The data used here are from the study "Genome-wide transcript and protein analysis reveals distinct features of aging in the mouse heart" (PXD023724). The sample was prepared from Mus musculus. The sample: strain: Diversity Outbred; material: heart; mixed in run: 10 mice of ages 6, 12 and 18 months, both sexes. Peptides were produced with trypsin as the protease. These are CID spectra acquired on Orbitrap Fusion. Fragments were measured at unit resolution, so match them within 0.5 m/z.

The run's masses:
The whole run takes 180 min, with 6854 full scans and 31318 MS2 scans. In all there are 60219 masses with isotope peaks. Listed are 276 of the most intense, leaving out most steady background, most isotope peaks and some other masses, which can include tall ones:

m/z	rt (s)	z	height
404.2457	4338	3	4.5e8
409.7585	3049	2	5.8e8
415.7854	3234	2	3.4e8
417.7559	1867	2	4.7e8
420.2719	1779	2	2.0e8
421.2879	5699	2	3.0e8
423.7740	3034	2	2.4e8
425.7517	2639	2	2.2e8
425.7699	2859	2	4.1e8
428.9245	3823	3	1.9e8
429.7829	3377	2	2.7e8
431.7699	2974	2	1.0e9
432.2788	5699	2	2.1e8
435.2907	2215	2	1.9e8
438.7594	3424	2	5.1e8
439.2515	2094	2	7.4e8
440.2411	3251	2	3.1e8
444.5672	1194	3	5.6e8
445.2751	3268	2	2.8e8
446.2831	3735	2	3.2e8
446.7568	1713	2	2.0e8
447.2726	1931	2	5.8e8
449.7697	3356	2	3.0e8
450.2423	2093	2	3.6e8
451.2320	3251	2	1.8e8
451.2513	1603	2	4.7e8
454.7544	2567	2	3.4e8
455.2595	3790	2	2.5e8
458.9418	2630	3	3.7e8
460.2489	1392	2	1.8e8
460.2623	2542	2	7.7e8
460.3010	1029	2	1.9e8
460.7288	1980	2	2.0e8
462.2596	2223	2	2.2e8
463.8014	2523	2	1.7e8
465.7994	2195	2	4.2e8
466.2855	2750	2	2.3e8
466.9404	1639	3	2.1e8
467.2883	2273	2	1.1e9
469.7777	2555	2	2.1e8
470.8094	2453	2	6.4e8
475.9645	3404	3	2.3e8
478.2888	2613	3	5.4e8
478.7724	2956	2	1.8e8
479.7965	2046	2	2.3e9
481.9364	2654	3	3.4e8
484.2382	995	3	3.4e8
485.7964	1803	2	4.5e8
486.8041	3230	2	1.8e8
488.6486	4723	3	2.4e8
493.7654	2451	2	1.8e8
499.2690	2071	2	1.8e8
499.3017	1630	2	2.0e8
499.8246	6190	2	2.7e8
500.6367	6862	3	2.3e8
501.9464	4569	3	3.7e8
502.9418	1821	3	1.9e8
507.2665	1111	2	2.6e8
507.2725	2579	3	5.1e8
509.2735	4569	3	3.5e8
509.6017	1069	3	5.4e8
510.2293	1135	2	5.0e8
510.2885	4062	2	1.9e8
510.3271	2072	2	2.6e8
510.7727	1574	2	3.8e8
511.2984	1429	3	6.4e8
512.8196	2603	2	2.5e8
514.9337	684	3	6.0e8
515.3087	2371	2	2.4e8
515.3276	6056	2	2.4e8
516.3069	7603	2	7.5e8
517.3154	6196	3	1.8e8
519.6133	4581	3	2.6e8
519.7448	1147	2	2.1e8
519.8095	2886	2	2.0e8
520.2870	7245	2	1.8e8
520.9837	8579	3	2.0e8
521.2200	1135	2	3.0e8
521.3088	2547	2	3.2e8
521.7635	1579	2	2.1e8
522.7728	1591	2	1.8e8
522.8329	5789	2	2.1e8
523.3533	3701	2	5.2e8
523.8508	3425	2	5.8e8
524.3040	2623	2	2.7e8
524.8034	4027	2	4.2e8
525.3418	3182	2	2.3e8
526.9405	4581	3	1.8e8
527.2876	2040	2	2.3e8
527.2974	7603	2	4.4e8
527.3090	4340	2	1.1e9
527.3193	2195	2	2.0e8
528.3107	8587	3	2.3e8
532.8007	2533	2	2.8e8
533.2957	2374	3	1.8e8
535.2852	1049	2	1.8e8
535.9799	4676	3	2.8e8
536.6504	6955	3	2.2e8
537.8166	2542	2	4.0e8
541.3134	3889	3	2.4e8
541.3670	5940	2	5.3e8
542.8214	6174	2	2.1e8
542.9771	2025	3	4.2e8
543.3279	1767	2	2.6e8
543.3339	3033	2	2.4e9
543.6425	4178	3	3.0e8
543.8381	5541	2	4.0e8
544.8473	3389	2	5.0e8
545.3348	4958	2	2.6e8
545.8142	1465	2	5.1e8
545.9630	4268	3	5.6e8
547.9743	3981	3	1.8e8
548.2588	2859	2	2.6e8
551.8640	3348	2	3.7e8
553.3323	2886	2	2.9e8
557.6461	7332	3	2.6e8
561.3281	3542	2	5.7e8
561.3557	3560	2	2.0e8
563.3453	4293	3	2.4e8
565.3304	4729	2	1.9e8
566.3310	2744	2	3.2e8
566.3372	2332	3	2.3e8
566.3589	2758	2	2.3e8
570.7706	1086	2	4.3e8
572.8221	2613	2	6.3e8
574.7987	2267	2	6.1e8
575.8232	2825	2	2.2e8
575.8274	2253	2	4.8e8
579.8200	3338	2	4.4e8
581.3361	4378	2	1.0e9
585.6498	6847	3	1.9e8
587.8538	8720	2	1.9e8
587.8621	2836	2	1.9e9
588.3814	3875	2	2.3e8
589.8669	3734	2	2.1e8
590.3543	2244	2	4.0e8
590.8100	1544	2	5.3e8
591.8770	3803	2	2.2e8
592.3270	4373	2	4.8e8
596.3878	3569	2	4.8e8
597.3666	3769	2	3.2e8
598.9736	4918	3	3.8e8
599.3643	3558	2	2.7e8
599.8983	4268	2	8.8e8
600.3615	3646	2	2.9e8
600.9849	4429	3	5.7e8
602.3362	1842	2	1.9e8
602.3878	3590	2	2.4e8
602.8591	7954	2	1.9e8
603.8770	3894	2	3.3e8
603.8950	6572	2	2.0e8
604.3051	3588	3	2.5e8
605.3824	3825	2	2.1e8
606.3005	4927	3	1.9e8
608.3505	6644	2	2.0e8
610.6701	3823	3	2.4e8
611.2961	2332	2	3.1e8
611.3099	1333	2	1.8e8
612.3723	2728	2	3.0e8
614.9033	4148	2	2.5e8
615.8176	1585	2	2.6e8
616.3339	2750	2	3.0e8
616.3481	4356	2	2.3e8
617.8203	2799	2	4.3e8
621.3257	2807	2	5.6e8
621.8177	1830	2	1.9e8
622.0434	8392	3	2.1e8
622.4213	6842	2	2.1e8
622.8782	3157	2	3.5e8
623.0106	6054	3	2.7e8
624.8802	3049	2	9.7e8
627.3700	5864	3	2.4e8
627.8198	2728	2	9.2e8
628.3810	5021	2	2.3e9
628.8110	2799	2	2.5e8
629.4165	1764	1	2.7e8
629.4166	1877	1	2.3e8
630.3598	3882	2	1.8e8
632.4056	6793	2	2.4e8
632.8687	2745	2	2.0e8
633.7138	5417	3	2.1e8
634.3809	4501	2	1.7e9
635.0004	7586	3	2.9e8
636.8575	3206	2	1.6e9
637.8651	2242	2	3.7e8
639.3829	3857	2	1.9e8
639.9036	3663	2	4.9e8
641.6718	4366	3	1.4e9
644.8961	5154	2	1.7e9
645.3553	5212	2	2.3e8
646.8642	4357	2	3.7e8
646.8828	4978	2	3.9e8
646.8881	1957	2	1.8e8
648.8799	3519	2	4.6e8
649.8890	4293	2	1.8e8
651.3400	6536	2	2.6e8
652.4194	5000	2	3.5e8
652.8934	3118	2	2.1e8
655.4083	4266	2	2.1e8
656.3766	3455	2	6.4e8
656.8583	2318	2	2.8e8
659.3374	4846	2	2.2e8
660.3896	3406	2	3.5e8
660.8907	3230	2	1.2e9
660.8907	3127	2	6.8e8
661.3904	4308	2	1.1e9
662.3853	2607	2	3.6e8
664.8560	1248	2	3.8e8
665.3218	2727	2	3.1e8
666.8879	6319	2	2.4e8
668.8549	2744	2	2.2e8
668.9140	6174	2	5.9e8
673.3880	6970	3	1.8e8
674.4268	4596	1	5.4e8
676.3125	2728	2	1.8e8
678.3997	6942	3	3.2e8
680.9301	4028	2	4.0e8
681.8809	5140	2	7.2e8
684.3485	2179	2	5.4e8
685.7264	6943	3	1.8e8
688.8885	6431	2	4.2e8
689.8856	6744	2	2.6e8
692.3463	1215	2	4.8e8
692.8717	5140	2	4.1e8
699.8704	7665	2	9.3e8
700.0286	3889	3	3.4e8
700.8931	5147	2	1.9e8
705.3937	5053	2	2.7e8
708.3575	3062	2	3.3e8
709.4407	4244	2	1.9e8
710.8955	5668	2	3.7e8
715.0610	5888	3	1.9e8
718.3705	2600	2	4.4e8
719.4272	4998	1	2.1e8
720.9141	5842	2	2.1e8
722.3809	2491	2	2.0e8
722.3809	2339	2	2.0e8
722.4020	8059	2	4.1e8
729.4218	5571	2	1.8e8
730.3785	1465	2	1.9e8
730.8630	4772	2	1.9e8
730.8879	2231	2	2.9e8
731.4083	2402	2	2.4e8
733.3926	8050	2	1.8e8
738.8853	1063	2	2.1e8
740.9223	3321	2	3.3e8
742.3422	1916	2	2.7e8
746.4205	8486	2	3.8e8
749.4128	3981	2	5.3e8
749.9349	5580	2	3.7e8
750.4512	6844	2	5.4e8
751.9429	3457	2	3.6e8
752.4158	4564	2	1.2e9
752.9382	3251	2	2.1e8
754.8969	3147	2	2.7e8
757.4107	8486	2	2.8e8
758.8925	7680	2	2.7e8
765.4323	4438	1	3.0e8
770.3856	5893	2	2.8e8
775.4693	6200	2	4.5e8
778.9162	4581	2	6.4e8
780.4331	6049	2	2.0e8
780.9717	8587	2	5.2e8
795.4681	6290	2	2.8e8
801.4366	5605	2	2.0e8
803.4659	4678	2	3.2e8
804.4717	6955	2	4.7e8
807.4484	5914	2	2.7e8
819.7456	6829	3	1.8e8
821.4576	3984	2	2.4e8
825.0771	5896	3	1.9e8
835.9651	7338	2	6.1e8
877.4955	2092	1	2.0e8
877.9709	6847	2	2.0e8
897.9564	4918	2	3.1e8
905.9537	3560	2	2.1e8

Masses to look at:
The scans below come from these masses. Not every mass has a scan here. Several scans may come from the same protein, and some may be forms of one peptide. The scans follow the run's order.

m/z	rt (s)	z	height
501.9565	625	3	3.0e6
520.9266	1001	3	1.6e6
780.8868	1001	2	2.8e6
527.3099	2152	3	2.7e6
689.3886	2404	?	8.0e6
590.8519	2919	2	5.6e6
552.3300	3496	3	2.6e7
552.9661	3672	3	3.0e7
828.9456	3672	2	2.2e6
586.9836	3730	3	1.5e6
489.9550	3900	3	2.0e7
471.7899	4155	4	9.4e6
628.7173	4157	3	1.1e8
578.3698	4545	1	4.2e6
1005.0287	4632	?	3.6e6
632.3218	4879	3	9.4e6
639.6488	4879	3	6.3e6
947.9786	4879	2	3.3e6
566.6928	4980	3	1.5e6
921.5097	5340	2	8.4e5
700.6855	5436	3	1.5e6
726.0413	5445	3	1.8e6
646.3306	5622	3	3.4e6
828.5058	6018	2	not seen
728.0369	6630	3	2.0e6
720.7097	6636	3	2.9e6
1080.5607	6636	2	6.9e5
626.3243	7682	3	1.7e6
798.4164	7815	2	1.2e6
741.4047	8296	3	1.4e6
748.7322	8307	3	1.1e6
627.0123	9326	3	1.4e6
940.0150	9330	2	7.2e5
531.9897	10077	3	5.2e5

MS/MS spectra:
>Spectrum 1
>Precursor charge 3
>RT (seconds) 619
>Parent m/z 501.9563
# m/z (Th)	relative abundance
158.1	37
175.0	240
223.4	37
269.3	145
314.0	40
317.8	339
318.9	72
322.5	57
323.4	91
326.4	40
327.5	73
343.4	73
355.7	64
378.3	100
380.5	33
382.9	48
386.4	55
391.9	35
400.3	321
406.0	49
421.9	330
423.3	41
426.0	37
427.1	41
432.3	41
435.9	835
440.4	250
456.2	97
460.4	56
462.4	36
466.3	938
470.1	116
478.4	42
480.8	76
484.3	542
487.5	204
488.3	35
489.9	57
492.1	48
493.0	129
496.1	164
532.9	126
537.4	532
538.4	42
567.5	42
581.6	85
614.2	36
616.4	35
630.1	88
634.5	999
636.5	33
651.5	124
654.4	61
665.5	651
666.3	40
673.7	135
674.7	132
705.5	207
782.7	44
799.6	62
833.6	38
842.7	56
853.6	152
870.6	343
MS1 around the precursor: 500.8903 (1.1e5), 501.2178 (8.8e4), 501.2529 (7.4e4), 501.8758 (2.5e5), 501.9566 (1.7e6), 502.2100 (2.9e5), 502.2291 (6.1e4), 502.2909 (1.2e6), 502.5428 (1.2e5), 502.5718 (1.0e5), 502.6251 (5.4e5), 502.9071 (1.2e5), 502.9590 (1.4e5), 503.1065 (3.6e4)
Peptide candidates:
1) (tmt)-RSPTQAPPPPAR, 0.99
Identified fragments: 343.4 y3 +PAR, 440.4 y4 +P, 537.4 y5 +P, 269.3 y5 2+, 634.5 y6 +P, 317.8 y6 2+, 705.5 y7 +A, 833.6 y8 +Q, 386.4 b1 +(tmt)-R, 799.6 b5, 400.3 b5 2+, 870.6 b6 +A, 435.9 b6 2+, 484.3 b7 2+ +P, 532.9 b8 2+ +P, 581.6 b9 2+ +P, 630.1 b10 2+ +P, 665.5 b11 2+ +A, 423.3 y4-NH3, 654.4 b4-NH3, 853.6 b6-NH3, 496.1 precursor-H2O 3+, 538.4 y5 13C

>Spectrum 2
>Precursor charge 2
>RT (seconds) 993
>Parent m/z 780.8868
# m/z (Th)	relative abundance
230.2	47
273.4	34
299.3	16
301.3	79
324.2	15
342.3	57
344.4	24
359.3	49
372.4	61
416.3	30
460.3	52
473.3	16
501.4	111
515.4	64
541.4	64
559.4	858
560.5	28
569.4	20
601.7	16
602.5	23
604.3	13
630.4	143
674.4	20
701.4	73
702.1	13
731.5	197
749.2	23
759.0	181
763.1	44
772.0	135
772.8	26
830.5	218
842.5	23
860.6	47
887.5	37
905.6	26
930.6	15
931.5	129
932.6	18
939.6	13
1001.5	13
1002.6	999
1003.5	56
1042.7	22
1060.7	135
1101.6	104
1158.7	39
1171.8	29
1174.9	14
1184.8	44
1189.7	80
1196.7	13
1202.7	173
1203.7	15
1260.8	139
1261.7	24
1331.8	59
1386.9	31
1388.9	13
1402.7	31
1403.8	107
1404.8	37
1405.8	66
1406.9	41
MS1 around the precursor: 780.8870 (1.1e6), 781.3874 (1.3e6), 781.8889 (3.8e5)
Peptide candidates:
1) (tmt)-AAEEAEGDVTPSR, 0.99
Identified fragments: 359.3 y3 +PSR, 460.3 y4 +T, 559.4 y5 +V, 731.5 y7 +GD, 860.6 y8 +E, 931.5 y9 +A, 1060.7 y10 +E, 1189.7 y11 +E, 1260.8 y12 +A, 301.3 b1 +(tmt)-A, 372.4 b2 +A, 501.4 b3 +E, 630.4 b4 +E, 701.4 b5 +A, 830.5 b6 +E, 887.5 b7 +G, 1002.6 b8 +D, 1101.6 b9 +V, 1202.7 b10 +T, 342.3 y3-NH3, 541.4 y5-H2O, 842.5 y8-H2O, 1042.7 y10-H2O, 1184.8 b10-H2O, 273.4 a1, 344.4 a2, 602.5 a4, 772.0 precursor-H2O 2+, 560.5 y5 13C, 932.6 y9 13C, 1003.5 b8 13C, 1203.7 b10 13C, 1261.7 y12 13C

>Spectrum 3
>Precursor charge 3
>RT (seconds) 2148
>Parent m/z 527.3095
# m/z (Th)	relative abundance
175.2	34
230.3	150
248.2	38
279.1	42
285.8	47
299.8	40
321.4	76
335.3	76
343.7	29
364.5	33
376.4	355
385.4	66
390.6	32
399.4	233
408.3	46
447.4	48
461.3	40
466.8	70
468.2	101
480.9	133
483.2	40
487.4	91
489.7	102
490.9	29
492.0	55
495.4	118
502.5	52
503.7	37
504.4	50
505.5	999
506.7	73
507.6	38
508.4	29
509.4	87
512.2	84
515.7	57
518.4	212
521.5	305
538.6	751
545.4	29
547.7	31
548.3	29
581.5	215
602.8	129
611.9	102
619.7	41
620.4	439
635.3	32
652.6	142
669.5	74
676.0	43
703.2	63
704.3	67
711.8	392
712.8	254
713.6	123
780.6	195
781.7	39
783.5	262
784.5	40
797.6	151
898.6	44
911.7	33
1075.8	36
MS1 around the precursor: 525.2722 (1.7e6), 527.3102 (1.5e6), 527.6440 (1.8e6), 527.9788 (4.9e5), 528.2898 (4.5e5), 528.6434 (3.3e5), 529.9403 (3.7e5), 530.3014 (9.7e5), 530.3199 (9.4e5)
Peptide candidates:
1) (tmt)-RVLAQYDEK(tmt), 0.99
Identified fragments: 376.4 y1 +K(tmt), 505.5 y2 +E, 620.4 y3 +D, 783.5 y4 +Y, 911.7 y5 +Q, 492.0 y6 2+ +A, 548.3 y7 2+ +L, 299.8 b3 2+ +(tmt)-RVL, 669.5 b4 +A, 335.3 b4 2+, 797.6 b5 +Q, 399.4 b5 2+, 480.9 b6 2+ +Y, 1075.8 b7 +D, 538.6 b7 2+, 602.8 b8 2+ +E, 487.4 y2-H2O, 581.5 b3-NH3, 652.6 b4-NH3, 780.6 b5-NH3, 521.5 precursor-H2O 3+, 781.7 b5-NH3 13C, 784.5 y4 13C

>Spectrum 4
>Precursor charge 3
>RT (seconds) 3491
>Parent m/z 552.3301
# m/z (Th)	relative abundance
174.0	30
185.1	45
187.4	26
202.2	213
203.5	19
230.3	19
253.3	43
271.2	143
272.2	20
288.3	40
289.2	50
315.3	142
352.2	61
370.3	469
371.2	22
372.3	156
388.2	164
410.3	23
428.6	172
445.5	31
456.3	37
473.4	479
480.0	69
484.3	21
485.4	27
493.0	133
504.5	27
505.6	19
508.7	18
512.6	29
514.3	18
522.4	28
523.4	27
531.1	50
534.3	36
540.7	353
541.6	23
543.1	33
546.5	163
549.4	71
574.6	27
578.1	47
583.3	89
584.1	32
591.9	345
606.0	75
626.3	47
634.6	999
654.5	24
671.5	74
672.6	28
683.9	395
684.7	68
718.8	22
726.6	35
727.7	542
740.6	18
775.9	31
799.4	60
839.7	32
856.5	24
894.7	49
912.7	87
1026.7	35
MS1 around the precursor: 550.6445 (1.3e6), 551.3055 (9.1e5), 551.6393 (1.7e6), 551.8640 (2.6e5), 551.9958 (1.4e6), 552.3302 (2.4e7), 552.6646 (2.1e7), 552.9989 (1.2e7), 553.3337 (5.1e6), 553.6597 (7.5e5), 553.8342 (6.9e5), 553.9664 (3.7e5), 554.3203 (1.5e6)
Peptide candidates:
1) NSSVGLIQLNRPK(tmt), 0.99
Identified fragments: 473.4 y2 +PK(tmt), 315.3 y3 2+ +R, 372.3 y4 2+ +N, 856.5 y5 +L, 493.0 y6 2+ +Q, 549.4 y7 2+ +I, 606.0 y8 2+ +L, 634.6 y9 2+ +G, 683.9 y10 2+ +V, 727.7 y11 2+ +S, 202.2 b2 +NS, 289.2 b3 +S, 388.2 b4 +V, 445.5 b5 +G, 671.5 b7 +LI, 799.4 b8 +Q, 912.7 b9 +L, 1026.7 b10 +N, 591.9 b11 2+ +R, 185.1 b2-NH3, 370.3 b4-H2O, 546.5 precursor-H2O 3+, 672.6 b7 13C

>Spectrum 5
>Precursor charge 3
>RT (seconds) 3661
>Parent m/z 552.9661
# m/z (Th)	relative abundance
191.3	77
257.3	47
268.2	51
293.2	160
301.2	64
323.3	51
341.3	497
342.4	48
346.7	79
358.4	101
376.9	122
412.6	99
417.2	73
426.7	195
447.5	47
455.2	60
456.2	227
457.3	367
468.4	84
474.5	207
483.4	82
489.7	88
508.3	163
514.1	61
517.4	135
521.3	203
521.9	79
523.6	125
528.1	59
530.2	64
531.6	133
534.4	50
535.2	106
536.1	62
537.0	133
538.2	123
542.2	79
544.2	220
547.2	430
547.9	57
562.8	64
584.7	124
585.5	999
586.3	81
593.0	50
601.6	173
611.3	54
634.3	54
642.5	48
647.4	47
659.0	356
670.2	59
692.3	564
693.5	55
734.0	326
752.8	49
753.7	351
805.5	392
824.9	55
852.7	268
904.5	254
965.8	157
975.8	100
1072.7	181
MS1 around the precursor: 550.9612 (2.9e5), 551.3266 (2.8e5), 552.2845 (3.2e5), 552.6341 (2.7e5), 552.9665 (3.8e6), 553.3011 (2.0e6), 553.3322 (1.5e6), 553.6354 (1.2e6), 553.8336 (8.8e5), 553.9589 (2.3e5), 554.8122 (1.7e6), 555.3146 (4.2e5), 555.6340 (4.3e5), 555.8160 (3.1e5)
Peptide candidates:
1) (tmt)-QVQPAVLHVDQTA and a sodium ion in place of a proton (+21.982 Da), position not fixed by the fragments, 0.90
Identified fragments: 191.3 y2 +TA, 456.2 y4 +D(na)Q, 692.3 y6 +HV, 346.7 y6 2+, 805.5 y7 +L, 904.5 y8 +V, 975.8 y9 +A, 1072.7 y10 +P, 537.0 y10 2+, 358.4 b1 +(tmt)-Q, 457.3 b2 +V, 585.5 b3 +Q, 753.7 b5 +PA, 852.7 b6 +V, 426.7 b6 2+, 965.8 b7 +L, 483.4 b7 2+, 670.2 b10 2+ +HVD(na), 734.0 b11 2+ +Q, 301.2 y3-H2O, 474.5 b7-H2O 2+, 547.2 precursor-H2O 3+, 693.5 y6 13C

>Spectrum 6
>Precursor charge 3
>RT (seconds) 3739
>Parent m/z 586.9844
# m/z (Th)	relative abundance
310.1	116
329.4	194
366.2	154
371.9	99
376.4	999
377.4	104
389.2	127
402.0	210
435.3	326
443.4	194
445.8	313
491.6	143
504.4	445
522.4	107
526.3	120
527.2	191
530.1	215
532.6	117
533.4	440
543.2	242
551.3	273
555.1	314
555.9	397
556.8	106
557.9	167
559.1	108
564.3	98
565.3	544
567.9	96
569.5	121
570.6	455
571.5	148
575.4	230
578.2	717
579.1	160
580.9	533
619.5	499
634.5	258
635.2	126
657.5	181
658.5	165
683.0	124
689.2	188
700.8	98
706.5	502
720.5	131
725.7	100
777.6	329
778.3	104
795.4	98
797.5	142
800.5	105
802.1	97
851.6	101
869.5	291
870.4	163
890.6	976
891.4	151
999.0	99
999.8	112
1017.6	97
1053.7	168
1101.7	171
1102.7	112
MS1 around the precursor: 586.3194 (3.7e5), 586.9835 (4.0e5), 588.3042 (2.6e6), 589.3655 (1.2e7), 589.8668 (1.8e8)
Peptide candidates:
1) (tmt)-NTFQGIYSDQK(tmt), 0.99
Identified fragments: 376.4 y1 +K(tmt), 504.4 y2 +Q, 619.5 y3 +D, 706.5 y4 +S, 869.5 y5 +Y, 435.3 y5 2+, 720.5 b4, 777.6 b5 +G, 389.2 b5 2+, 890.6 b6 +I, 445.8 b6 2+, 1053.7 b7 +Y, 575.4 b3-NH3 or y8-H2O 2+, 377.4 y1 13C, 870.4 y5 13C

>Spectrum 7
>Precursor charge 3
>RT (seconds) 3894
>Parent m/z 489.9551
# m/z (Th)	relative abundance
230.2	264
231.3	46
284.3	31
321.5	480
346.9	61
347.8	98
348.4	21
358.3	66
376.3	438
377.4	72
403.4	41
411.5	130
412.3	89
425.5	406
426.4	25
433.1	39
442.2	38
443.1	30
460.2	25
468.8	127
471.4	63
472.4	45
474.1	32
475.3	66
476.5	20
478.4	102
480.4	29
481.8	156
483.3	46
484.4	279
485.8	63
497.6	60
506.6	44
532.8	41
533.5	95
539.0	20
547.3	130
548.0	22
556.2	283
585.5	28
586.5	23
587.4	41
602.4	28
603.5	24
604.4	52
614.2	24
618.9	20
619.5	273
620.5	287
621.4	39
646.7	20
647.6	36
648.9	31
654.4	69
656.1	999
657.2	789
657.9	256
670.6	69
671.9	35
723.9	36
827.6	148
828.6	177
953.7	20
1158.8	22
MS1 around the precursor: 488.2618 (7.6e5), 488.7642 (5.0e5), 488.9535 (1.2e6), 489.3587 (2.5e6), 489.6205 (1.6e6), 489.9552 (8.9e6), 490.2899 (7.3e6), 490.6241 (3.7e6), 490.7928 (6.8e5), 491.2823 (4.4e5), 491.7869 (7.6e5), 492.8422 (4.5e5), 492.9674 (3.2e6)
Peptide candidates:
1) (tmt)-QINLEGSVK(tmt) + a sodium ion in place of a proton (+21.982 Da) (site open), 0.90
Identified fragments: 376.3 y1 +K(tmt), 475.3 y2 +V, 619.5 y4 +GS, 556.2 y8 2+, 358.3 b1 +(tmt)-Q, 471.4 b2 +I, 585.5 b3 +N, 425.5 b5 2+ +LE(na), 484.4 precursor-H2O 3+, 377.4 y1 13C

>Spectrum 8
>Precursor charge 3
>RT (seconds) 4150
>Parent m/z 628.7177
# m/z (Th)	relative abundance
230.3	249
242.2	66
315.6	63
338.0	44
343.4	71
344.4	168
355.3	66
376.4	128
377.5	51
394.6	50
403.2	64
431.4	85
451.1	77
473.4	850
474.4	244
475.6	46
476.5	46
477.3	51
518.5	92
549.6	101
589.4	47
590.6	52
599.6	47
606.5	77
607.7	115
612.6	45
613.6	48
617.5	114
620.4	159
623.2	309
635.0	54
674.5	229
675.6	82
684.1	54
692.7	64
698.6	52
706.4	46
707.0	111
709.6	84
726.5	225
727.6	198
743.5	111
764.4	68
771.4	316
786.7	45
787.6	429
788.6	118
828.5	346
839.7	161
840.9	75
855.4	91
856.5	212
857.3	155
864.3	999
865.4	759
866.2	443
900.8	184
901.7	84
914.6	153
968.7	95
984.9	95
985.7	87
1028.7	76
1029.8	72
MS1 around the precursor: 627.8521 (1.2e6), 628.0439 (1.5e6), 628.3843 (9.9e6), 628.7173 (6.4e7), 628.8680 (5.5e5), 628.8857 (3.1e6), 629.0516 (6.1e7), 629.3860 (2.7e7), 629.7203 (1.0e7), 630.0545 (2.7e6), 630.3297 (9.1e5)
Compared with scan 4, the neutral mass is about 229.16 Da heavier. Shared peaks include scan 4's y2, y7 2+ and y10 2+. Shifted by that mass: scan 4's b2 to 431.4, b3 to 518.5, b4 to 617.5, b5 to 674.5, b7 to 900.8.
Peptide candidates:
1) (tmt)-NSSVGLIQLNRPK(tmt), 0.99
Identified fragments: 376.4 y1 +K(tmt), 473.4 y2 +P, 743.5 y4 +NR, 549.6 y7 2+ +IQL, 684.1 y10 2+ +VGL, 771.4 y12 2+ +SS, 344.4 b1 +(tmt)-N, 431.4 b2 +S, 518.5 b3 +S, 617.5 b4 +V, 674.5 b5 +G, 787.6 b6 +L, 394.6 b6 2+, 900.8 b7 +I, 1028.7 b8 +Q, 726.5 y4-NH3, 839.7 y5-NH3, 589.4 a4, 474.4 y2 13C, 675.6 b5 13C, 788.6 b6 13C, 840.9 y5-NH3 13C, 901.7 b7 13C

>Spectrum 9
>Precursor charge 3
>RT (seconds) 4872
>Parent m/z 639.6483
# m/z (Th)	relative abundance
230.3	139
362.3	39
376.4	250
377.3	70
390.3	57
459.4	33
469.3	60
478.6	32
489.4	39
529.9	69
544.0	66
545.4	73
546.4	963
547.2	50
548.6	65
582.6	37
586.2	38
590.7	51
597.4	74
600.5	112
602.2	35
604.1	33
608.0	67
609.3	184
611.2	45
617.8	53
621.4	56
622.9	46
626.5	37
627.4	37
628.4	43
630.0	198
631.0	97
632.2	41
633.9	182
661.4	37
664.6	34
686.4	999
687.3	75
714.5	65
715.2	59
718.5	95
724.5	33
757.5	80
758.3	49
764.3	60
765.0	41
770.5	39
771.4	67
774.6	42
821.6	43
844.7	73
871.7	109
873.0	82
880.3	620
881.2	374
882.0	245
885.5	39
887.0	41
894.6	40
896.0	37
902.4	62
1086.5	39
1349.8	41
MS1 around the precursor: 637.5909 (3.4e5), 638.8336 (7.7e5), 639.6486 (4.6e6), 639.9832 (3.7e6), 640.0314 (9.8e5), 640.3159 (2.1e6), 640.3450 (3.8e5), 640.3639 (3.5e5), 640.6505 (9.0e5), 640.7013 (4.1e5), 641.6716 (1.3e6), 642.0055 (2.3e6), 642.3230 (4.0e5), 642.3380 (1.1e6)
Peptide candidates: no confident match

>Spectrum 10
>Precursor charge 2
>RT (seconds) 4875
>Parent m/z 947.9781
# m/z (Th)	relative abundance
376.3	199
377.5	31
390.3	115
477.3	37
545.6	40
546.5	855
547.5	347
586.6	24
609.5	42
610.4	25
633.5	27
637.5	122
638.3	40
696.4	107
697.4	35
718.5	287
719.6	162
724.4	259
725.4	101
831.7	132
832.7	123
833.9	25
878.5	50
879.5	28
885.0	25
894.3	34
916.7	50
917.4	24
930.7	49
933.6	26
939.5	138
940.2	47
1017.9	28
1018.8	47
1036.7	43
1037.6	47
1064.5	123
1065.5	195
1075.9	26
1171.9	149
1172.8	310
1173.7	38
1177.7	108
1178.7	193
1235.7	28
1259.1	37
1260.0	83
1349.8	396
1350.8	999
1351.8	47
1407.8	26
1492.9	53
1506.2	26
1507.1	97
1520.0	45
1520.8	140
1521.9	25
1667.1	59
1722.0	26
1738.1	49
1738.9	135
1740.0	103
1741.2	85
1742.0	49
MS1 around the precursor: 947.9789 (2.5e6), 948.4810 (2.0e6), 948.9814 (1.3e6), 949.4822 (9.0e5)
Peptide candidates:
1) (tmt)-C(cam)SC(cam)SPGWIGDGIK(tmt), 0.99
Identified fragments: 376.3 y1 +K(tmt), 546.5 y3 +GI, 718.5 y5 +GD, 831.7 y6 +I, 1171.9 y9 +PGW, 586.6 y9 2+, 390.3 b1 +(tmt)-C(cam), 477.3 b2 +S, 637.5 b3 +C(cam), 724.4 b4 +S, 878.5 b6 +PG, 1064.5 b7 +W, 1177.7 b8 +I, 1349.8 b10 +GD, 609.5 a3, 696.4 a4, 377.5 y1 13C, 547.5 y3 13C, 719.6 y5 13C, 725.4 b4 13C, 879.5 b6 13C

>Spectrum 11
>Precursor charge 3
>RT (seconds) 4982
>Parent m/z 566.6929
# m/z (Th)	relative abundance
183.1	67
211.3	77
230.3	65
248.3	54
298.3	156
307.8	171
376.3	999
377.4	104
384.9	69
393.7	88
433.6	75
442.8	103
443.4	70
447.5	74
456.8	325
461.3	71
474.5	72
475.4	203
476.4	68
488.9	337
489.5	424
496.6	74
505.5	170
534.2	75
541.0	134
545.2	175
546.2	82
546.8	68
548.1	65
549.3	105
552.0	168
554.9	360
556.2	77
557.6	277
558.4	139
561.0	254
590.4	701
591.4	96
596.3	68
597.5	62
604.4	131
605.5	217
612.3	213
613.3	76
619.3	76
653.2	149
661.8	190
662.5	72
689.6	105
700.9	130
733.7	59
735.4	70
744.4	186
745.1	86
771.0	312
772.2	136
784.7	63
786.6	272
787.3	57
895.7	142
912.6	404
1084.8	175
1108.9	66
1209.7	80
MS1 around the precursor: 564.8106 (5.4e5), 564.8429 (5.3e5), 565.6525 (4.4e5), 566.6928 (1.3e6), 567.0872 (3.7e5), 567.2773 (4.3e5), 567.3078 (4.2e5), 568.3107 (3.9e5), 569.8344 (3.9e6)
Peptide candidates:
1) (tmt)-LRDLGQPVTLK(tmt), 0.99
Identified fragments: 376.3 y1 +K(tmt), 489.5 y2 +L, 590.4 y3 +T, 689.6 y4 +V, 786.6 y5 +P, 393.7 y5 2+, 1084.8 y8 +LGQ, 307.8 b3 2+ +(tmt)-LRD, 912.6 b6 +LGQ, 456.8 b6 2+, 505.5 b7 2+ +P, 554.9 b8 2+ +V, 1209.7 b9 +T, 605.5 b9 2+, 661.8 b10 2+ +L, 653.2 b10-H2O 2+, 561.0 precursor-H2O 3+, 377.4 y1 13C, 591.4 y3 13C

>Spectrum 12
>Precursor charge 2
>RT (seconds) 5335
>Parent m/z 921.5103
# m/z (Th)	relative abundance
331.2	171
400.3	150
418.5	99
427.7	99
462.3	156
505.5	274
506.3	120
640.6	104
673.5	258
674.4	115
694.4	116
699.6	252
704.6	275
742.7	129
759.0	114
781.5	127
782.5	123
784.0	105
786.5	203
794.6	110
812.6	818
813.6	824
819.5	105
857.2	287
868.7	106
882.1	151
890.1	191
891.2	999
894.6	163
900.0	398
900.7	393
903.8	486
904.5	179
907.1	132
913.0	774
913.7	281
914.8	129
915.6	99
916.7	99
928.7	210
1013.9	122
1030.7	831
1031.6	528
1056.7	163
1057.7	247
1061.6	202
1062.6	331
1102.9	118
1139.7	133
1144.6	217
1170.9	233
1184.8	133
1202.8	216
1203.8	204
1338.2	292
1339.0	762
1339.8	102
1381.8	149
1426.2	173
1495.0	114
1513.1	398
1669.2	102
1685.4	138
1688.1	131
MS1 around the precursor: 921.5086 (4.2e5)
Peptide candidates:
1) (tmt)-TSSPALEDATPVLGVR, 0.99
Identified fragments: 640.6 y6, 812.6 y8 +AT, 1056.7 y10 +ED, 418.5 b2 +(tmt)-TS, 505.5 b3 +S, 673.5 b5 +PA, 786.5 b6 +L, 915.6 b7 +E, 1030.7 b8 +D, 1202.8 b10 +AT, 794.6 y8-H2O, 400.3 b2-H2O, 1184.8 b10-H2O, 331.2 y3 or b1, 1495.0 y15-NH3 or b13-NH3, 674.4 b5 13C, 1031.6 b8 13C, 1203.8 b10 13C

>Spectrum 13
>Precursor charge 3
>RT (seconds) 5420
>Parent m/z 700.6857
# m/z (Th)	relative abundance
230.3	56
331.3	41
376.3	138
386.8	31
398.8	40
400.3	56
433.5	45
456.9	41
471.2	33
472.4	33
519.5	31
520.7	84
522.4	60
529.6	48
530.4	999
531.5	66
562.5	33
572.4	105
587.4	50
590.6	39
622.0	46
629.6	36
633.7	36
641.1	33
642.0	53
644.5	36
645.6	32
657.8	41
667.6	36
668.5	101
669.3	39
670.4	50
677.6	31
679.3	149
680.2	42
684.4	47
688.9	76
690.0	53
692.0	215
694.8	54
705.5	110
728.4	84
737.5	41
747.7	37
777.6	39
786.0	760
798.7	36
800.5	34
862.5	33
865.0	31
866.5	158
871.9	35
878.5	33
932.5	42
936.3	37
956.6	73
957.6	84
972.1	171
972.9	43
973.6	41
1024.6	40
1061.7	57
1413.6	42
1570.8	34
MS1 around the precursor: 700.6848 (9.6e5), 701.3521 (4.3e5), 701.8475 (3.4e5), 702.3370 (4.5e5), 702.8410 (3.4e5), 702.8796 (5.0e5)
Peptide candidates: not identified

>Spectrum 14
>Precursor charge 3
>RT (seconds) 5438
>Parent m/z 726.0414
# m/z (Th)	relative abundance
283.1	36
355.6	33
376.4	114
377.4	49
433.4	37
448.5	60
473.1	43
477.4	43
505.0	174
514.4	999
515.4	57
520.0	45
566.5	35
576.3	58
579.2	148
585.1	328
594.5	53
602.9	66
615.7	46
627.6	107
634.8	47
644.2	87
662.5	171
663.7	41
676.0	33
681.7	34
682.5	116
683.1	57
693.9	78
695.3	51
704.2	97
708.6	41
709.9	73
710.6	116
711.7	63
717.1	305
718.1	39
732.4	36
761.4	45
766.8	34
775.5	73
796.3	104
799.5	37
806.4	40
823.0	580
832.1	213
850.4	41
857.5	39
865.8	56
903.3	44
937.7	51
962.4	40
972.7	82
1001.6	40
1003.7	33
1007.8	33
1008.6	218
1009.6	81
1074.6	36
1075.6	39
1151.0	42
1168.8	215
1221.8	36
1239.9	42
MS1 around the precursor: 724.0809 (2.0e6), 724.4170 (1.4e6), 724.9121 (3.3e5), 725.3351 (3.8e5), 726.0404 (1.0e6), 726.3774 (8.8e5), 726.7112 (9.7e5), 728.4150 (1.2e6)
Peptide candidates:
1) (tmt)-SYVM(ox)PNAPVDETIPLER, 0.99
Identified fragments: 514.4 y4, 627.6 y5 +I, 857.5 y7 +ET, 972.7 y8 +D, 1168.8 y10 +PV, 585.1 y10 2+, 1239.9 y11 +A, 799.5 y14 2+ +M(ox)PN, 937.7 b6, 1008.6 b7 +A, 505.0 b7 2+, 775.5 b12 2+, 832.1 b13 2+ +I, 1001.6 b16 2+ +PLE, 710.6 y6-H2O, 717.1 y13-H2O 2+, 823.0 b13-H2O 2+, 515.4 y4 13C, 711.7 y6-H2O 13C, 1009.6 b7 13C

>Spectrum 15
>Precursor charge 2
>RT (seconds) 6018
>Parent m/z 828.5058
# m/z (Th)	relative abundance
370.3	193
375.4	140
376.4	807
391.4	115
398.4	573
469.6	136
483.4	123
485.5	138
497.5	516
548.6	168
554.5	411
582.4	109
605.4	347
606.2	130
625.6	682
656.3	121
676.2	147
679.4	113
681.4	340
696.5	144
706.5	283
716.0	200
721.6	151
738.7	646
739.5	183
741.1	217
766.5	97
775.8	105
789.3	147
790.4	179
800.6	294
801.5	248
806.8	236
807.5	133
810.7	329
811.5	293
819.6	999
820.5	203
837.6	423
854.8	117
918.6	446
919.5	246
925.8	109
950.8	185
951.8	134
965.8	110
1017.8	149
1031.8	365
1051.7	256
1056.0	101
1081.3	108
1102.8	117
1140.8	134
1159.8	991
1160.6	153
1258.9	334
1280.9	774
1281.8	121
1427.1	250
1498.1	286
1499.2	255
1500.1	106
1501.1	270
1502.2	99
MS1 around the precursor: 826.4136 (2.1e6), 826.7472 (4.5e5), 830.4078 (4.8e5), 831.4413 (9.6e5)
Peptide candidates:
1) (tmt)-PAVGAIVLTGGDK(tmt), 0.99
Identified fragments: 376.4 y1 +K(tmt), 548.6 y3 +GD, 605.4 y4 +G, 706.5 y5 +T, 918.6 y7 +VL, 1031.8 y8 +I, 1102.8 y9 +A, 1159.8 y10 +G, 1258.9 y11 +V, 398.4 b2 +(tmt)-PA, 497.5 b3 +V, 554.5 b4 +G, 625.6 b5 +A, 738.7 b6 +I, 837.6 b7 +V, 950.8 b8 +L, 1051.7 b9 +T, 1280.9 b12 +GGD, 370.3 a2, 469.6 a3, 606.2 y4 13C, 739.5 b6 13C, 919.5 y7 13C, 951.8 b8 13C, 1160.6 y10 13C, 1281.8 b12 13C

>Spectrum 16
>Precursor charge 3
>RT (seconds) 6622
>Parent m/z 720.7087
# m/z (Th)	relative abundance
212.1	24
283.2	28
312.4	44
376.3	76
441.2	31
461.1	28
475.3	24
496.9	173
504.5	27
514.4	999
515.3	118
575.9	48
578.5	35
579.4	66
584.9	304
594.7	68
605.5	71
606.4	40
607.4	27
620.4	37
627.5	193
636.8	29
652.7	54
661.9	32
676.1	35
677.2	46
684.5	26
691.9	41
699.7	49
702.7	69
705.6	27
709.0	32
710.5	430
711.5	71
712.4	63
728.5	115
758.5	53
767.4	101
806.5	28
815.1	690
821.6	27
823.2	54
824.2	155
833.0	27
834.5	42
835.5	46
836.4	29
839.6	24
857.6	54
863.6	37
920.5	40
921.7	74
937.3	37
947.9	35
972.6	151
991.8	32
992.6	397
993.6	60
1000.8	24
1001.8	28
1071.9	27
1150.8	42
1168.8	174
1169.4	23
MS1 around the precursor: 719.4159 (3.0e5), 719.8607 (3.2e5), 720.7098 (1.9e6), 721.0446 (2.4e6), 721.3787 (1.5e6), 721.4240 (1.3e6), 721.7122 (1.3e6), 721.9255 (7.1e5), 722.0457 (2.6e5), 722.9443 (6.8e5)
Compared with scan 14, the neutral mass is about 16.00 Da lighter. Recurring here: that scan's y4, y5, y7, y8, y10 and y10 2+. Shifted by that mass, divided by the ion's charge: scan 14's b6 to 921.7, b7 to 992.6, b7 2+ to 496.9, b12 2+ to 767.4, b13 2+ to 824.2.
Peptide candidates:
1) (tmt)-SYVMPNAPVDETIPLER, 0.99
Identified fragments: 514.4 y4, 627.5 y5 +I, 728.5 y6 +T, 857.6 y7 +E, 972.6 y8 +D, 1168.8 y10 +PV, 584.9 y10 2+, 579.4 b3 +(tmt)-SYV, 710.5 b4 +M, 921.7 b6 +PN, 992.6 b7 +A, 496.9 b7 2+, 767.4 b12 2+, 824.2 b13 2+ +I, 839.6 y7-H2O, 815.1 b13-H2O 2+, 515.3 y4 13C

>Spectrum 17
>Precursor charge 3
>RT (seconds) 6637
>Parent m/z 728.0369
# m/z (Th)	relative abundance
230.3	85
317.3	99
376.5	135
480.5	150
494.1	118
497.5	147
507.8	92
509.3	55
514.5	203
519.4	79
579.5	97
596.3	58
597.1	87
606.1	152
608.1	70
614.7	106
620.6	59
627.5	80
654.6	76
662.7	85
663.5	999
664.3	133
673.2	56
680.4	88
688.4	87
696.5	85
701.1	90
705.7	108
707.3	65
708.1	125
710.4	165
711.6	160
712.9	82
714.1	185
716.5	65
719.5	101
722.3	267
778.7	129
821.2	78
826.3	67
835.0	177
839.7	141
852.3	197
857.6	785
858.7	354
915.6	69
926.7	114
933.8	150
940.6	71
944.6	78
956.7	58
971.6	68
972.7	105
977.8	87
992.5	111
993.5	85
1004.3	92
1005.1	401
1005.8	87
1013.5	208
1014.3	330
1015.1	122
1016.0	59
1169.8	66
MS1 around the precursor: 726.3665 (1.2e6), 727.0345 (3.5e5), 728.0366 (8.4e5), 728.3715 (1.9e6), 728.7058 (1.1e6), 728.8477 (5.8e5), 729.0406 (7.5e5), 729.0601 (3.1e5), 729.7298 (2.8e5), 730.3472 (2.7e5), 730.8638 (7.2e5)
Compared with scan 16, the neutral mass is about 21.98 Da heavier. Shared peaks include that scan's b3, b7, y4, y5 and y7. Moved by the same mass, divided by the ion's charge: scan 16's b12 2+ to 778.7, b13 2+ to 835.0, y10 2+ to 596.3.
Peptide candidates:
1) (tmt)-SYVMPNAPVDETIPLER and a sodium ion in place of a proton (+21.982 Da), position not fixed by the fragments, 0.90
Identified fragments: 514.5 y4, 627.5 y5 +I, 857.6 y7 +ET, 596.3 y10 2+ +PVD(na), 688.4 y12 2+ +NA, 852.3 y15 2+ +VMP, 933.8 y16 2+ +Y, 317.3 b1 +(tmt)-S, 480.5 b2 +Y, 579.5 b3 +V, 992.5 b7, 663.5 b10 2+ +PVD(na), 778.7 b12 2+ +ET, 835.0 b13 2+ +I, 654.6 b10-H2O 2+, 710.4 b4 or y6-H2O, 722.3 precursor-H2O 3+, 858.7 y7 13C, 993.5 b7 13C

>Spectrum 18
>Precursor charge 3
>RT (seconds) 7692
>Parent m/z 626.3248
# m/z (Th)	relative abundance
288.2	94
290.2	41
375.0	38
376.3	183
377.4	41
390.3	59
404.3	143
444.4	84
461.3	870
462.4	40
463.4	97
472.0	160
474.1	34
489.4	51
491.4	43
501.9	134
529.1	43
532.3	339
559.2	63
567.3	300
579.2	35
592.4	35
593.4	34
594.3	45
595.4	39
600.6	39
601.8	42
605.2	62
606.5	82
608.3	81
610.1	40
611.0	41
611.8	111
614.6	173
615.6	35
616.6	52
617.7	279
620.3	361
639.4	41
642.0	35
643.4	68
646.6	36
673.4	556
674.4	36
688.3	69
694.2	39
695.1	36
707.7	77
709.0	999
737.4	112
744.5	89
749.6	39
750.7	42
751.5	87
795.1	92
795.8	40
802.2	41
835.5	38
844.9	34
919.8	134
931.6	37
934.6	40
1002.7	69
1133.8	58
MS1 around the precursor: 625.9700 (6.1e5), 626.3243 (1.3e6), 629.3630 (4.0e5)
Peptide candidates:
1) (tmt)-SELSDGIAMLVAGNDR, 0.99
Identified fragments: 290.2 y2 +DR, 404.3 y3 +N, 461.3 y4 +G, 532.3 y5 +A, 744.5 y7 +LV, 474.1 y9 2+ +AM, 616.6 y12 2+ +DGI, 646.6 b4, 931.6 b7 +DGI, 1002.7 b8 +A, 501.9 b8 2+, 1133.8 b9 +M, 567.3 b9 2+, 673.4 b11 2+ +LV, 709.0 b12 2+ +A, 737.4 b13 2+ +G, 620.3 precursor-H2O 3+, 462.4 y4 13C

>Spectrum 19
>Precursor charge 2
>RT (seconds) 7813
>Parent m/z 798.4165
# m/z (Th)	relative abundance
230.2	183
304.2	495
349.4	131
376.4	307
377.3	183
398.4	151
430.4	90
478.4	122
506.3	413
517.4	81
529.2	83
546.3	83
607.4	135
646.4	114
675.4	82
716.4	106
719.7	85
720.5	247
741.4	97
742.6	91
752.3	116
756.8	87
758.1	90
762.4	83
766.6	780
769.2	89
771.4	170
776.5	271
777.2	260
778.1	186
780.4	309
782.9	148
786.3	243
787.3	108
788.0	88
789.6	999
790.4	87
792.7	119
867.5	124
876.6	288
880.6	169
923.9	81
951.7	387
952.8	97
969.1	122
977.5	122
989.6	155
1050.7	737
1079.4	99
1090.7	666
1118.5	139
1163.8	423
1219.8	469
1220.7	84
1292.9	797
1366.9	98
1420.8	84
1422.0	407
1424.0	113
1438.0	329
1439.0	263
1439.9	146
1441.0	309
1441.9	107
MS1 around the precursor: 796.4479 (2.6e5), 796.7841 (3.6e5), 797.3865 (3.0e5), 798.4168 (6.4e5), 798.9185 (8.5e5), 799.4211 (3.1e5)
Peptide candidates:
1) (tmt)-FETLC(cam)AVLEER, 0.99
Identified fragments: 304.2 y2 +ER, 546.3 y4 +LE, 716.4 y6 +AV, 876.6 y7 +C(cam), 989.6 y8 +L, 1090.7 y9 +T, 1219.8 y10 +E, 506.3 b2 +(tmt)-FE, 607.4 b3 +T, 720.5 b4 +L, 880.6 b5 +C(cam), 951.7 b6 +A, 1050.7 b7 +V, 1163.8 b8 +L, 1292.9 b9 +E, 1422.0 b10 +E, 349.4 a1, 478.4 a2, 789.6 precursor-H2O 2+, 952.8 b6 13C, 1220.7 y10 13C

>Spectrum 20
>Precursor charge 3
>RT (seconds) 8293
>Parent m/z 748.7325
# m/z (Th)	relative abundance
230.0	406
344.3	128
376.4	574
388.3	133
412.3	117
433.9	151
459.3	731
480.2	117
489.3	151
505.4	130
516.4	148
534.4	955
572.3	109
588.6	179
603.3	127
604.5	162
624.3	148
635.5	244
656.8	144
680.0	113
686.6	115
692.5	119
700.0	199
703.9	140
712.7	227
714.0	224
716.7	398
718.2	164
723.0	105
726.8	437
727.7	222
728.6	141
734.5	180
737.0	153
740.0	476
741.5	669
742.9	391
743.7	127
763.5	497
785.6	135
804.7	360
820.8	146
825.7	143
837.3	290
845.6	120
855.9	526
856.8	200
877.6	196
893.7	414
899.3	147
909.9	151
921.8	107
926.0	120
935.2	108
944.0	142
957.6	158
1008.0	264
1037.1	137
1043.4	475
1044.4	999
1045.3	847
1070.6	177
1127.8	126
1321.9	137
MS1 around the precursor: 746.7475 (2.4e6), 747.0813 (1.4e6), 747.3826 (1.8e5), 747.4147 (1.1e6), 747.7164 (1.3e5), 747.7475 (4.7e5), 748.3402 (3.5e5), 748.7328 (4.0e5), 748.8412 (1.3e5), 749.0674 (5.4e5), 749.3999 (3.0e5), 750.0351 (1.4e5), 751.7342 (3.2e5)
Peptide candidates:
1) (tmt)-NDLGVGYLLLGDNDSAK(tmt) plus a sodium ion in place of a proton (+21.982 Da), site not determined, 0.90
Identified fragments: 376.4 y1 +K(tmt), 534.4 y3 +SA, 763.5 y5 +ND, 957.6 y7 +GD(na), 1070.6 y8 +L, 837.3 y14 2+, 893.7 y15 2+ +L, 344.3 b1 +(tmt)-N, 459.3 b2 +D, 572.3 b3 +L, 785.6 b6 +GVG, 741.5 b12 2+, 855.9 b14 2+ +ND, 935.2 b16 2+ +SA, 516.4 y3-H2O, 635.5 b10-H2O 2+, 926.0 b16-H2O 2+, 742.9 precursor-H2O 3+

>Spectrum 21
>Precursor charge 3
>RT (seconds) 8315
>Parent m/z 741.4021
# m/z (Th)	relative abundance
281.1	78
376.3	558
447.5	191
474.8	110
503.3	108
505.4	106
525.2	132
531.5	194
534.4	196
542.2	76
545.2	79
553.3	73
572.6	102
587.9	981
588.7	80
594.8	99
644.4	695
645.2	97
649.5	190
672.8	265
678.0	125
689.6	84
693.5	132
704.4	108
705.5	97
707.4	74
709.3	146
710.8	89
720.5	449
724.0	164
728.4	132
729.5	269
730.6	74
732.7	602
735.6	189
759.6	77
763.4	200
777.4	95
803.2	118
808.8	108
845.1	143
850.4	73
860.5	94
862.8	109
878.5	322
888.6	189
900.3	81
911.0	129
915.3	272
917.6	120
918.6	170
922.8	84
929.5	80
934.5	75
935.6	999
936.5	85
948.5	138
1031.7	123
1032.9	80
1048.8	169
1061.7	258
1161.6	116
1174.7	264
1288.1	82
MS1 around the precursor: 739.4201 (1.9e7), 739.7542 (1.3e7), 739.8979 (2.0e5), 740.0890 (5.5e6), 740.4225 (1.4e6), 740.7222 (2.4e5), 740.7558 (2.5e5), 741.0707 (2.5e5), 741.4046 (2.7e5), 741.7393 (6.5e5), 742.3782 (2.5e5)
Compared with scan 20, the neutral mass is about 21.99 Da lighter. The peaks in common include that scan's y1, y3 and y5. Moved by the same mass, divided by the ion's charge: that scan's b14 2+ to 845.1, y7 to 935.6.
Peptide candidates:
1) (tmt)-NDLGVGYLLLGDNDSAK(tmt), 0.99
Identified fragments: 376.3 y1 +K(tmt), 447.5 y2 +A, 534.4 y3 +S, 649.5 y4 +D, 763.4 y5 +N, 878.5 y6 +D, 935.6 y7 +G, 525.2 y8 2+ +L, 1161.6 y9 +L, 728.4 b5, 948.5 b7 +GY, 1061.7 b8 +L, 531.5 b8 2+, 1174.7 b9 +L, 587.9 b9 2+, 644.4 b10 2+ +L, 845.1 b14 2+, 888.6 b15 2+ +S, 860.5 y6-H2O, 917.6 y7-H2O, 918.6 y7-NH3, 572.6 y9-H2O 2+ or b3, 735.6 precursor-H2O 3+, 936.5 y7 13C

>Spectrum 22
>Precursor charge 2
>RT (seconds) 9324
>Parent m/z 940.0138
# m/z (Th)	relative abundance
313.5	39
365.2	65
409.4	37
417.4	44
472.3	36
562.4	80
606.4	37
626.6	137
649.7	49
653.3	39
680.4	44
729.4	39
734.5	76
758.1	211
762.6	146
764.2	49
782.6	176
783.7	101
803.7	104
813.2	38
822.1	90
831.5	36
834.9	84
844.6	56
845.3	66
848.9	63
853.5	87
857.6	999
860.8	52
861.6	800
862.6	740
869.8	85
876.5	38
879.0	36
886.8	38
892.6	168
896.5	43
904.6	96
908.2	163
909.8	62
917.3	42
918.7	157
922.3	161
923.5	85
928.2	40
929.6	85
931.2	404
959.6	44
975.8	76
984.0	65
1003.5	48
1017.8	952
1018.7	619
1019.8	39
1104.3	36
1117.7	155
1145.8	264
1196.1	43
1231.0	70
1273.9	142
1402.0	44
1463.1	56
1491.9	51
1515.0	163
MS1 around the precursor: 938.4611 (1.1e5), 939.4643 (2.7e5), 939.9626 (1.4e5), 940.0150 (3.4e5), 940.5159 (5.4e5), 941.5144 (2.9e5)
Peptide candidates:
1) (tmt)-FANSLVGVQQQLQAF, 0.99
Identified fragments: 606.4 y5, 734.5 y6 +Q, 862.6 y7 +Q, 1018.7 y9 +GV, 1117.7 y10 +V, 562.4 b3 +(tmt)-FAN, 762.6 b5 +SL, 861.6 b6 +V, 918.7 b7 +G, 1017.8 b8 +V, 1145.8 b9 +Q, 1273.9 b10 +Q, 1402.0 b11 +Q, 1515.0 b12 +L, 931.2 precursor-H2O 2+, 1019.8 y9 13C

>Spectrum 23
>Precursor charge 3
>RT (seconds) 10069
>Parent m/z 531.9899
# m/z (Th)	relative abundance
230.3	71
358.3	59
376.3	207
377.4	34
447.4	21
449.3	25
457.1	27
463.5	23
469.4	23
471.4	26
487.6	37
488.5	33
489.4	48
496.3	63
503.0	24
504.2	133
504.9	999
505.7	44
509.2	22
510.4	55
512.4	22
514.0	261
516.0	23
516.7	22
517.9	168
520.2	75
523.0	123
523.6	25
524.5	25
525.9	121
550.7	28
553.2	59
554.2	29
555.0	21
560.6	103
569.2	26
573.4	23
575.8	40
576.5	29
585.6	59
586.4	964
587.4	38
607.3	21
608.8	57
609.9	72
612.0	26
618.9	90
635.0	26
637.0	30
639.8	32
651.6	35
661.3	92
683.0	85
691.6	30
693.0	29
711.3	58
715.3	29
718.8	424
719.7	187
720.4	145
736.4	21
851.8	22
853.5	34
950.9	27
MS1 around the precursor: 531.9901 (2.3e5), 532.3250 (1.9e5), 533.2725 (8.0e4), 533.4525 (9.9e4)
Peptide candidates:
1) (tmt)-QLDALLEALK(tmt) + a sodium ion in place of a proton (+21.982 Da) (site open), 0.90
Identified fragments: 376.3 y1 +K(tmt), 489.4 y2 +L, 560.6 y3 +A, 469.4 y6 2+ +LLE(na), 504.9 y7 2+ +A, 618.9 y9 2+ +LD, 586.4 b3 +(tmt)-QLD, 517.9 b7 2+, 525.9 precursor-H2O 3+, 377.4 y1 13C, 587.4 b3 13C

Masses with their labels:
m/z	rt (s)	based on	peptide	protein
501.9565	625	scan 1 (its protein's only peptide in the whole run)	(tmt)-RSPTQAPPPPAR	Sorbs2 (rests on one peptide)
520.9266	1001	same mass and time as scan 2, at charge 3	(tmt)-AAEEAEGDVTPSR	Tacc2
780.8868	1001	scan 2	(tmt)-AAEEAEGDVTPSR	Tacc2
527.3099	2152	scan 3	(tmt)-RVLAQYDEK(tmt)	Cmya5
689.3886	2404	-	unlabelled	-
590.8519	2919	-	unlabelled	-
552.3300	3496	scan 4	NSSVGLIQLNRPK(tmt)	Echs1
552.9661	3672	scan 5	(tmt)-QVQPAVLHVDQTA with a sodium ion in place of a proton (+21.982 Da); the site is not settled	Cavin2
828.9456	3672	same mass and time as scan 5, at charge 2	(tmt)-QVQPAVLHVDQTA, carrying a sodium ion in place of a proton (+21.982 Da) at an undetermined site	Cavin2
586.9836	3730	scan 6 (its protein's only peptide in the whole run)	(tmt)-NTFQGIYSDQK(tmt)	Usp24 (rests on one peptide)
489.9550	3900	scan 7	(tmt)-QINLEGSVK(tmt) with a sodium ion in place of a proton (+21.982 Da); the site is not settled	Cavin2
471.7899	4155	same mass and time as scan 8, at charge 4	(tmt)-NSSVGLIQLNRPK(tmt)	Echs1
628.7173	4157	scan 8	(tmt)-NSSVGLIQLNRPK(tmt)	Echs1
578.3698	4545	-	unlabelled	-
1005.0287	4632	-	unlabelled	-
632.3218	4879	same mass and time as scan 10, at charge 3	(tmt)-C(cam)SC(cam)SPGWIGDGIK(tmt)	Fbn1
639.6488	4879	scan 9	unlabelled	-
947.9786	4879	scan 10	(tmt)-C(cam)SC(cam)SPGWIGDGIK(tmt)	Fbn1
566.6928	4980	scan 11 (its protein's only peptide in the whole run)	(tmt)-LRDLGQPVTLK(tmt)	Lipe (rests on one peptide)
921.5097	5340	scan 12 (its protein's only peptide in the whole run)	(tmt)-TSSPALEDATPVLGVR	Fhod3 (rests on one peptide)
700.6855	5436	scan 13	unlabelled	-
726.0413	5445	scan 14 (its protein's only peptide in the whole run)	(tmt)-SYVM(ox)PNAPVDETIPLER	Endog (rests on one peptide)
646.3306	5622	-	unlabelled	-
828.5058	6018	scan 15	(tmt)-PAVGAIVLTGGDK(tmt)	Echs1
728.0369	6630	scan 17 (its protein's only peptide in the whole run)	(tmt)-SYVMPNAPVDETIPLER + a sodium ion in place of a proton (+21.982 Da) (site open)	Endog (rests on one peptide)
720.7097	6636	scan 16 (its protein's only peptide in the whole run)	(tmt)-SYVMPNAPVDETIPLER	Endog (rests on one peptide)
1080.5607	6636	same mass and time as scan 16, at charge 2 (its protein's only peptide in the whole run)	(tmt)-SYVMPNAPVDETIPLER	Endog (rests on one peptide)
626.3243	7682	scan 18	(tmt)-SELSDGIAMLVAGNDR	Trim54
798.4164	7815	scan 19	(tmt)-FETLC(cam)AVLEER	Trim54
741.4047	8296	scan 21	(tmt)-NDLGVGYLLLGDNDSAK(tmt)	Asph
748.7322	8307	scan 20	(tmt)-NDLGVGYLLLGDNDSAK(tmt) + a sodium ion in place of a proton (+21.982 Da) (site open)	Asph
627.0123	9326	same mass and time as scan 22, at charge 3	(tmt)-FANSLVGVQQQLQAF	Sptbn1
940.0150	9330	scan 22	(tmt)-FANSLVGVQQQLQAF	Sptbn1
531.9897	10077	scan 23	(tmt)-QLDALLEALK(tmt), carrying a sodium ion in place of a proton (+21.982 Da) at an undetermined site	Lamb2

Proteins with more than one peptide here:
- Scans 4, 8 and 15: 2 peptides of Enoyl-CoA hydratase, mitochondrial (Echs1, Q8BH95). These scans cover residues 44-56 and 80-92 of its 290 residues.
- Scans 5 and 7: 2 peptides of Caveolae-associated protein 2 (Cavin2, Q63918). These scans cover residues 83-91 and 406-418 of its 418 residues.
- Scans 18 and 19: 2 peptides of Tripartite motif-containing protein 54 (Trim54, Q9ERP3). These scans cover residues 172-187 and 217-227 of its 366 residues.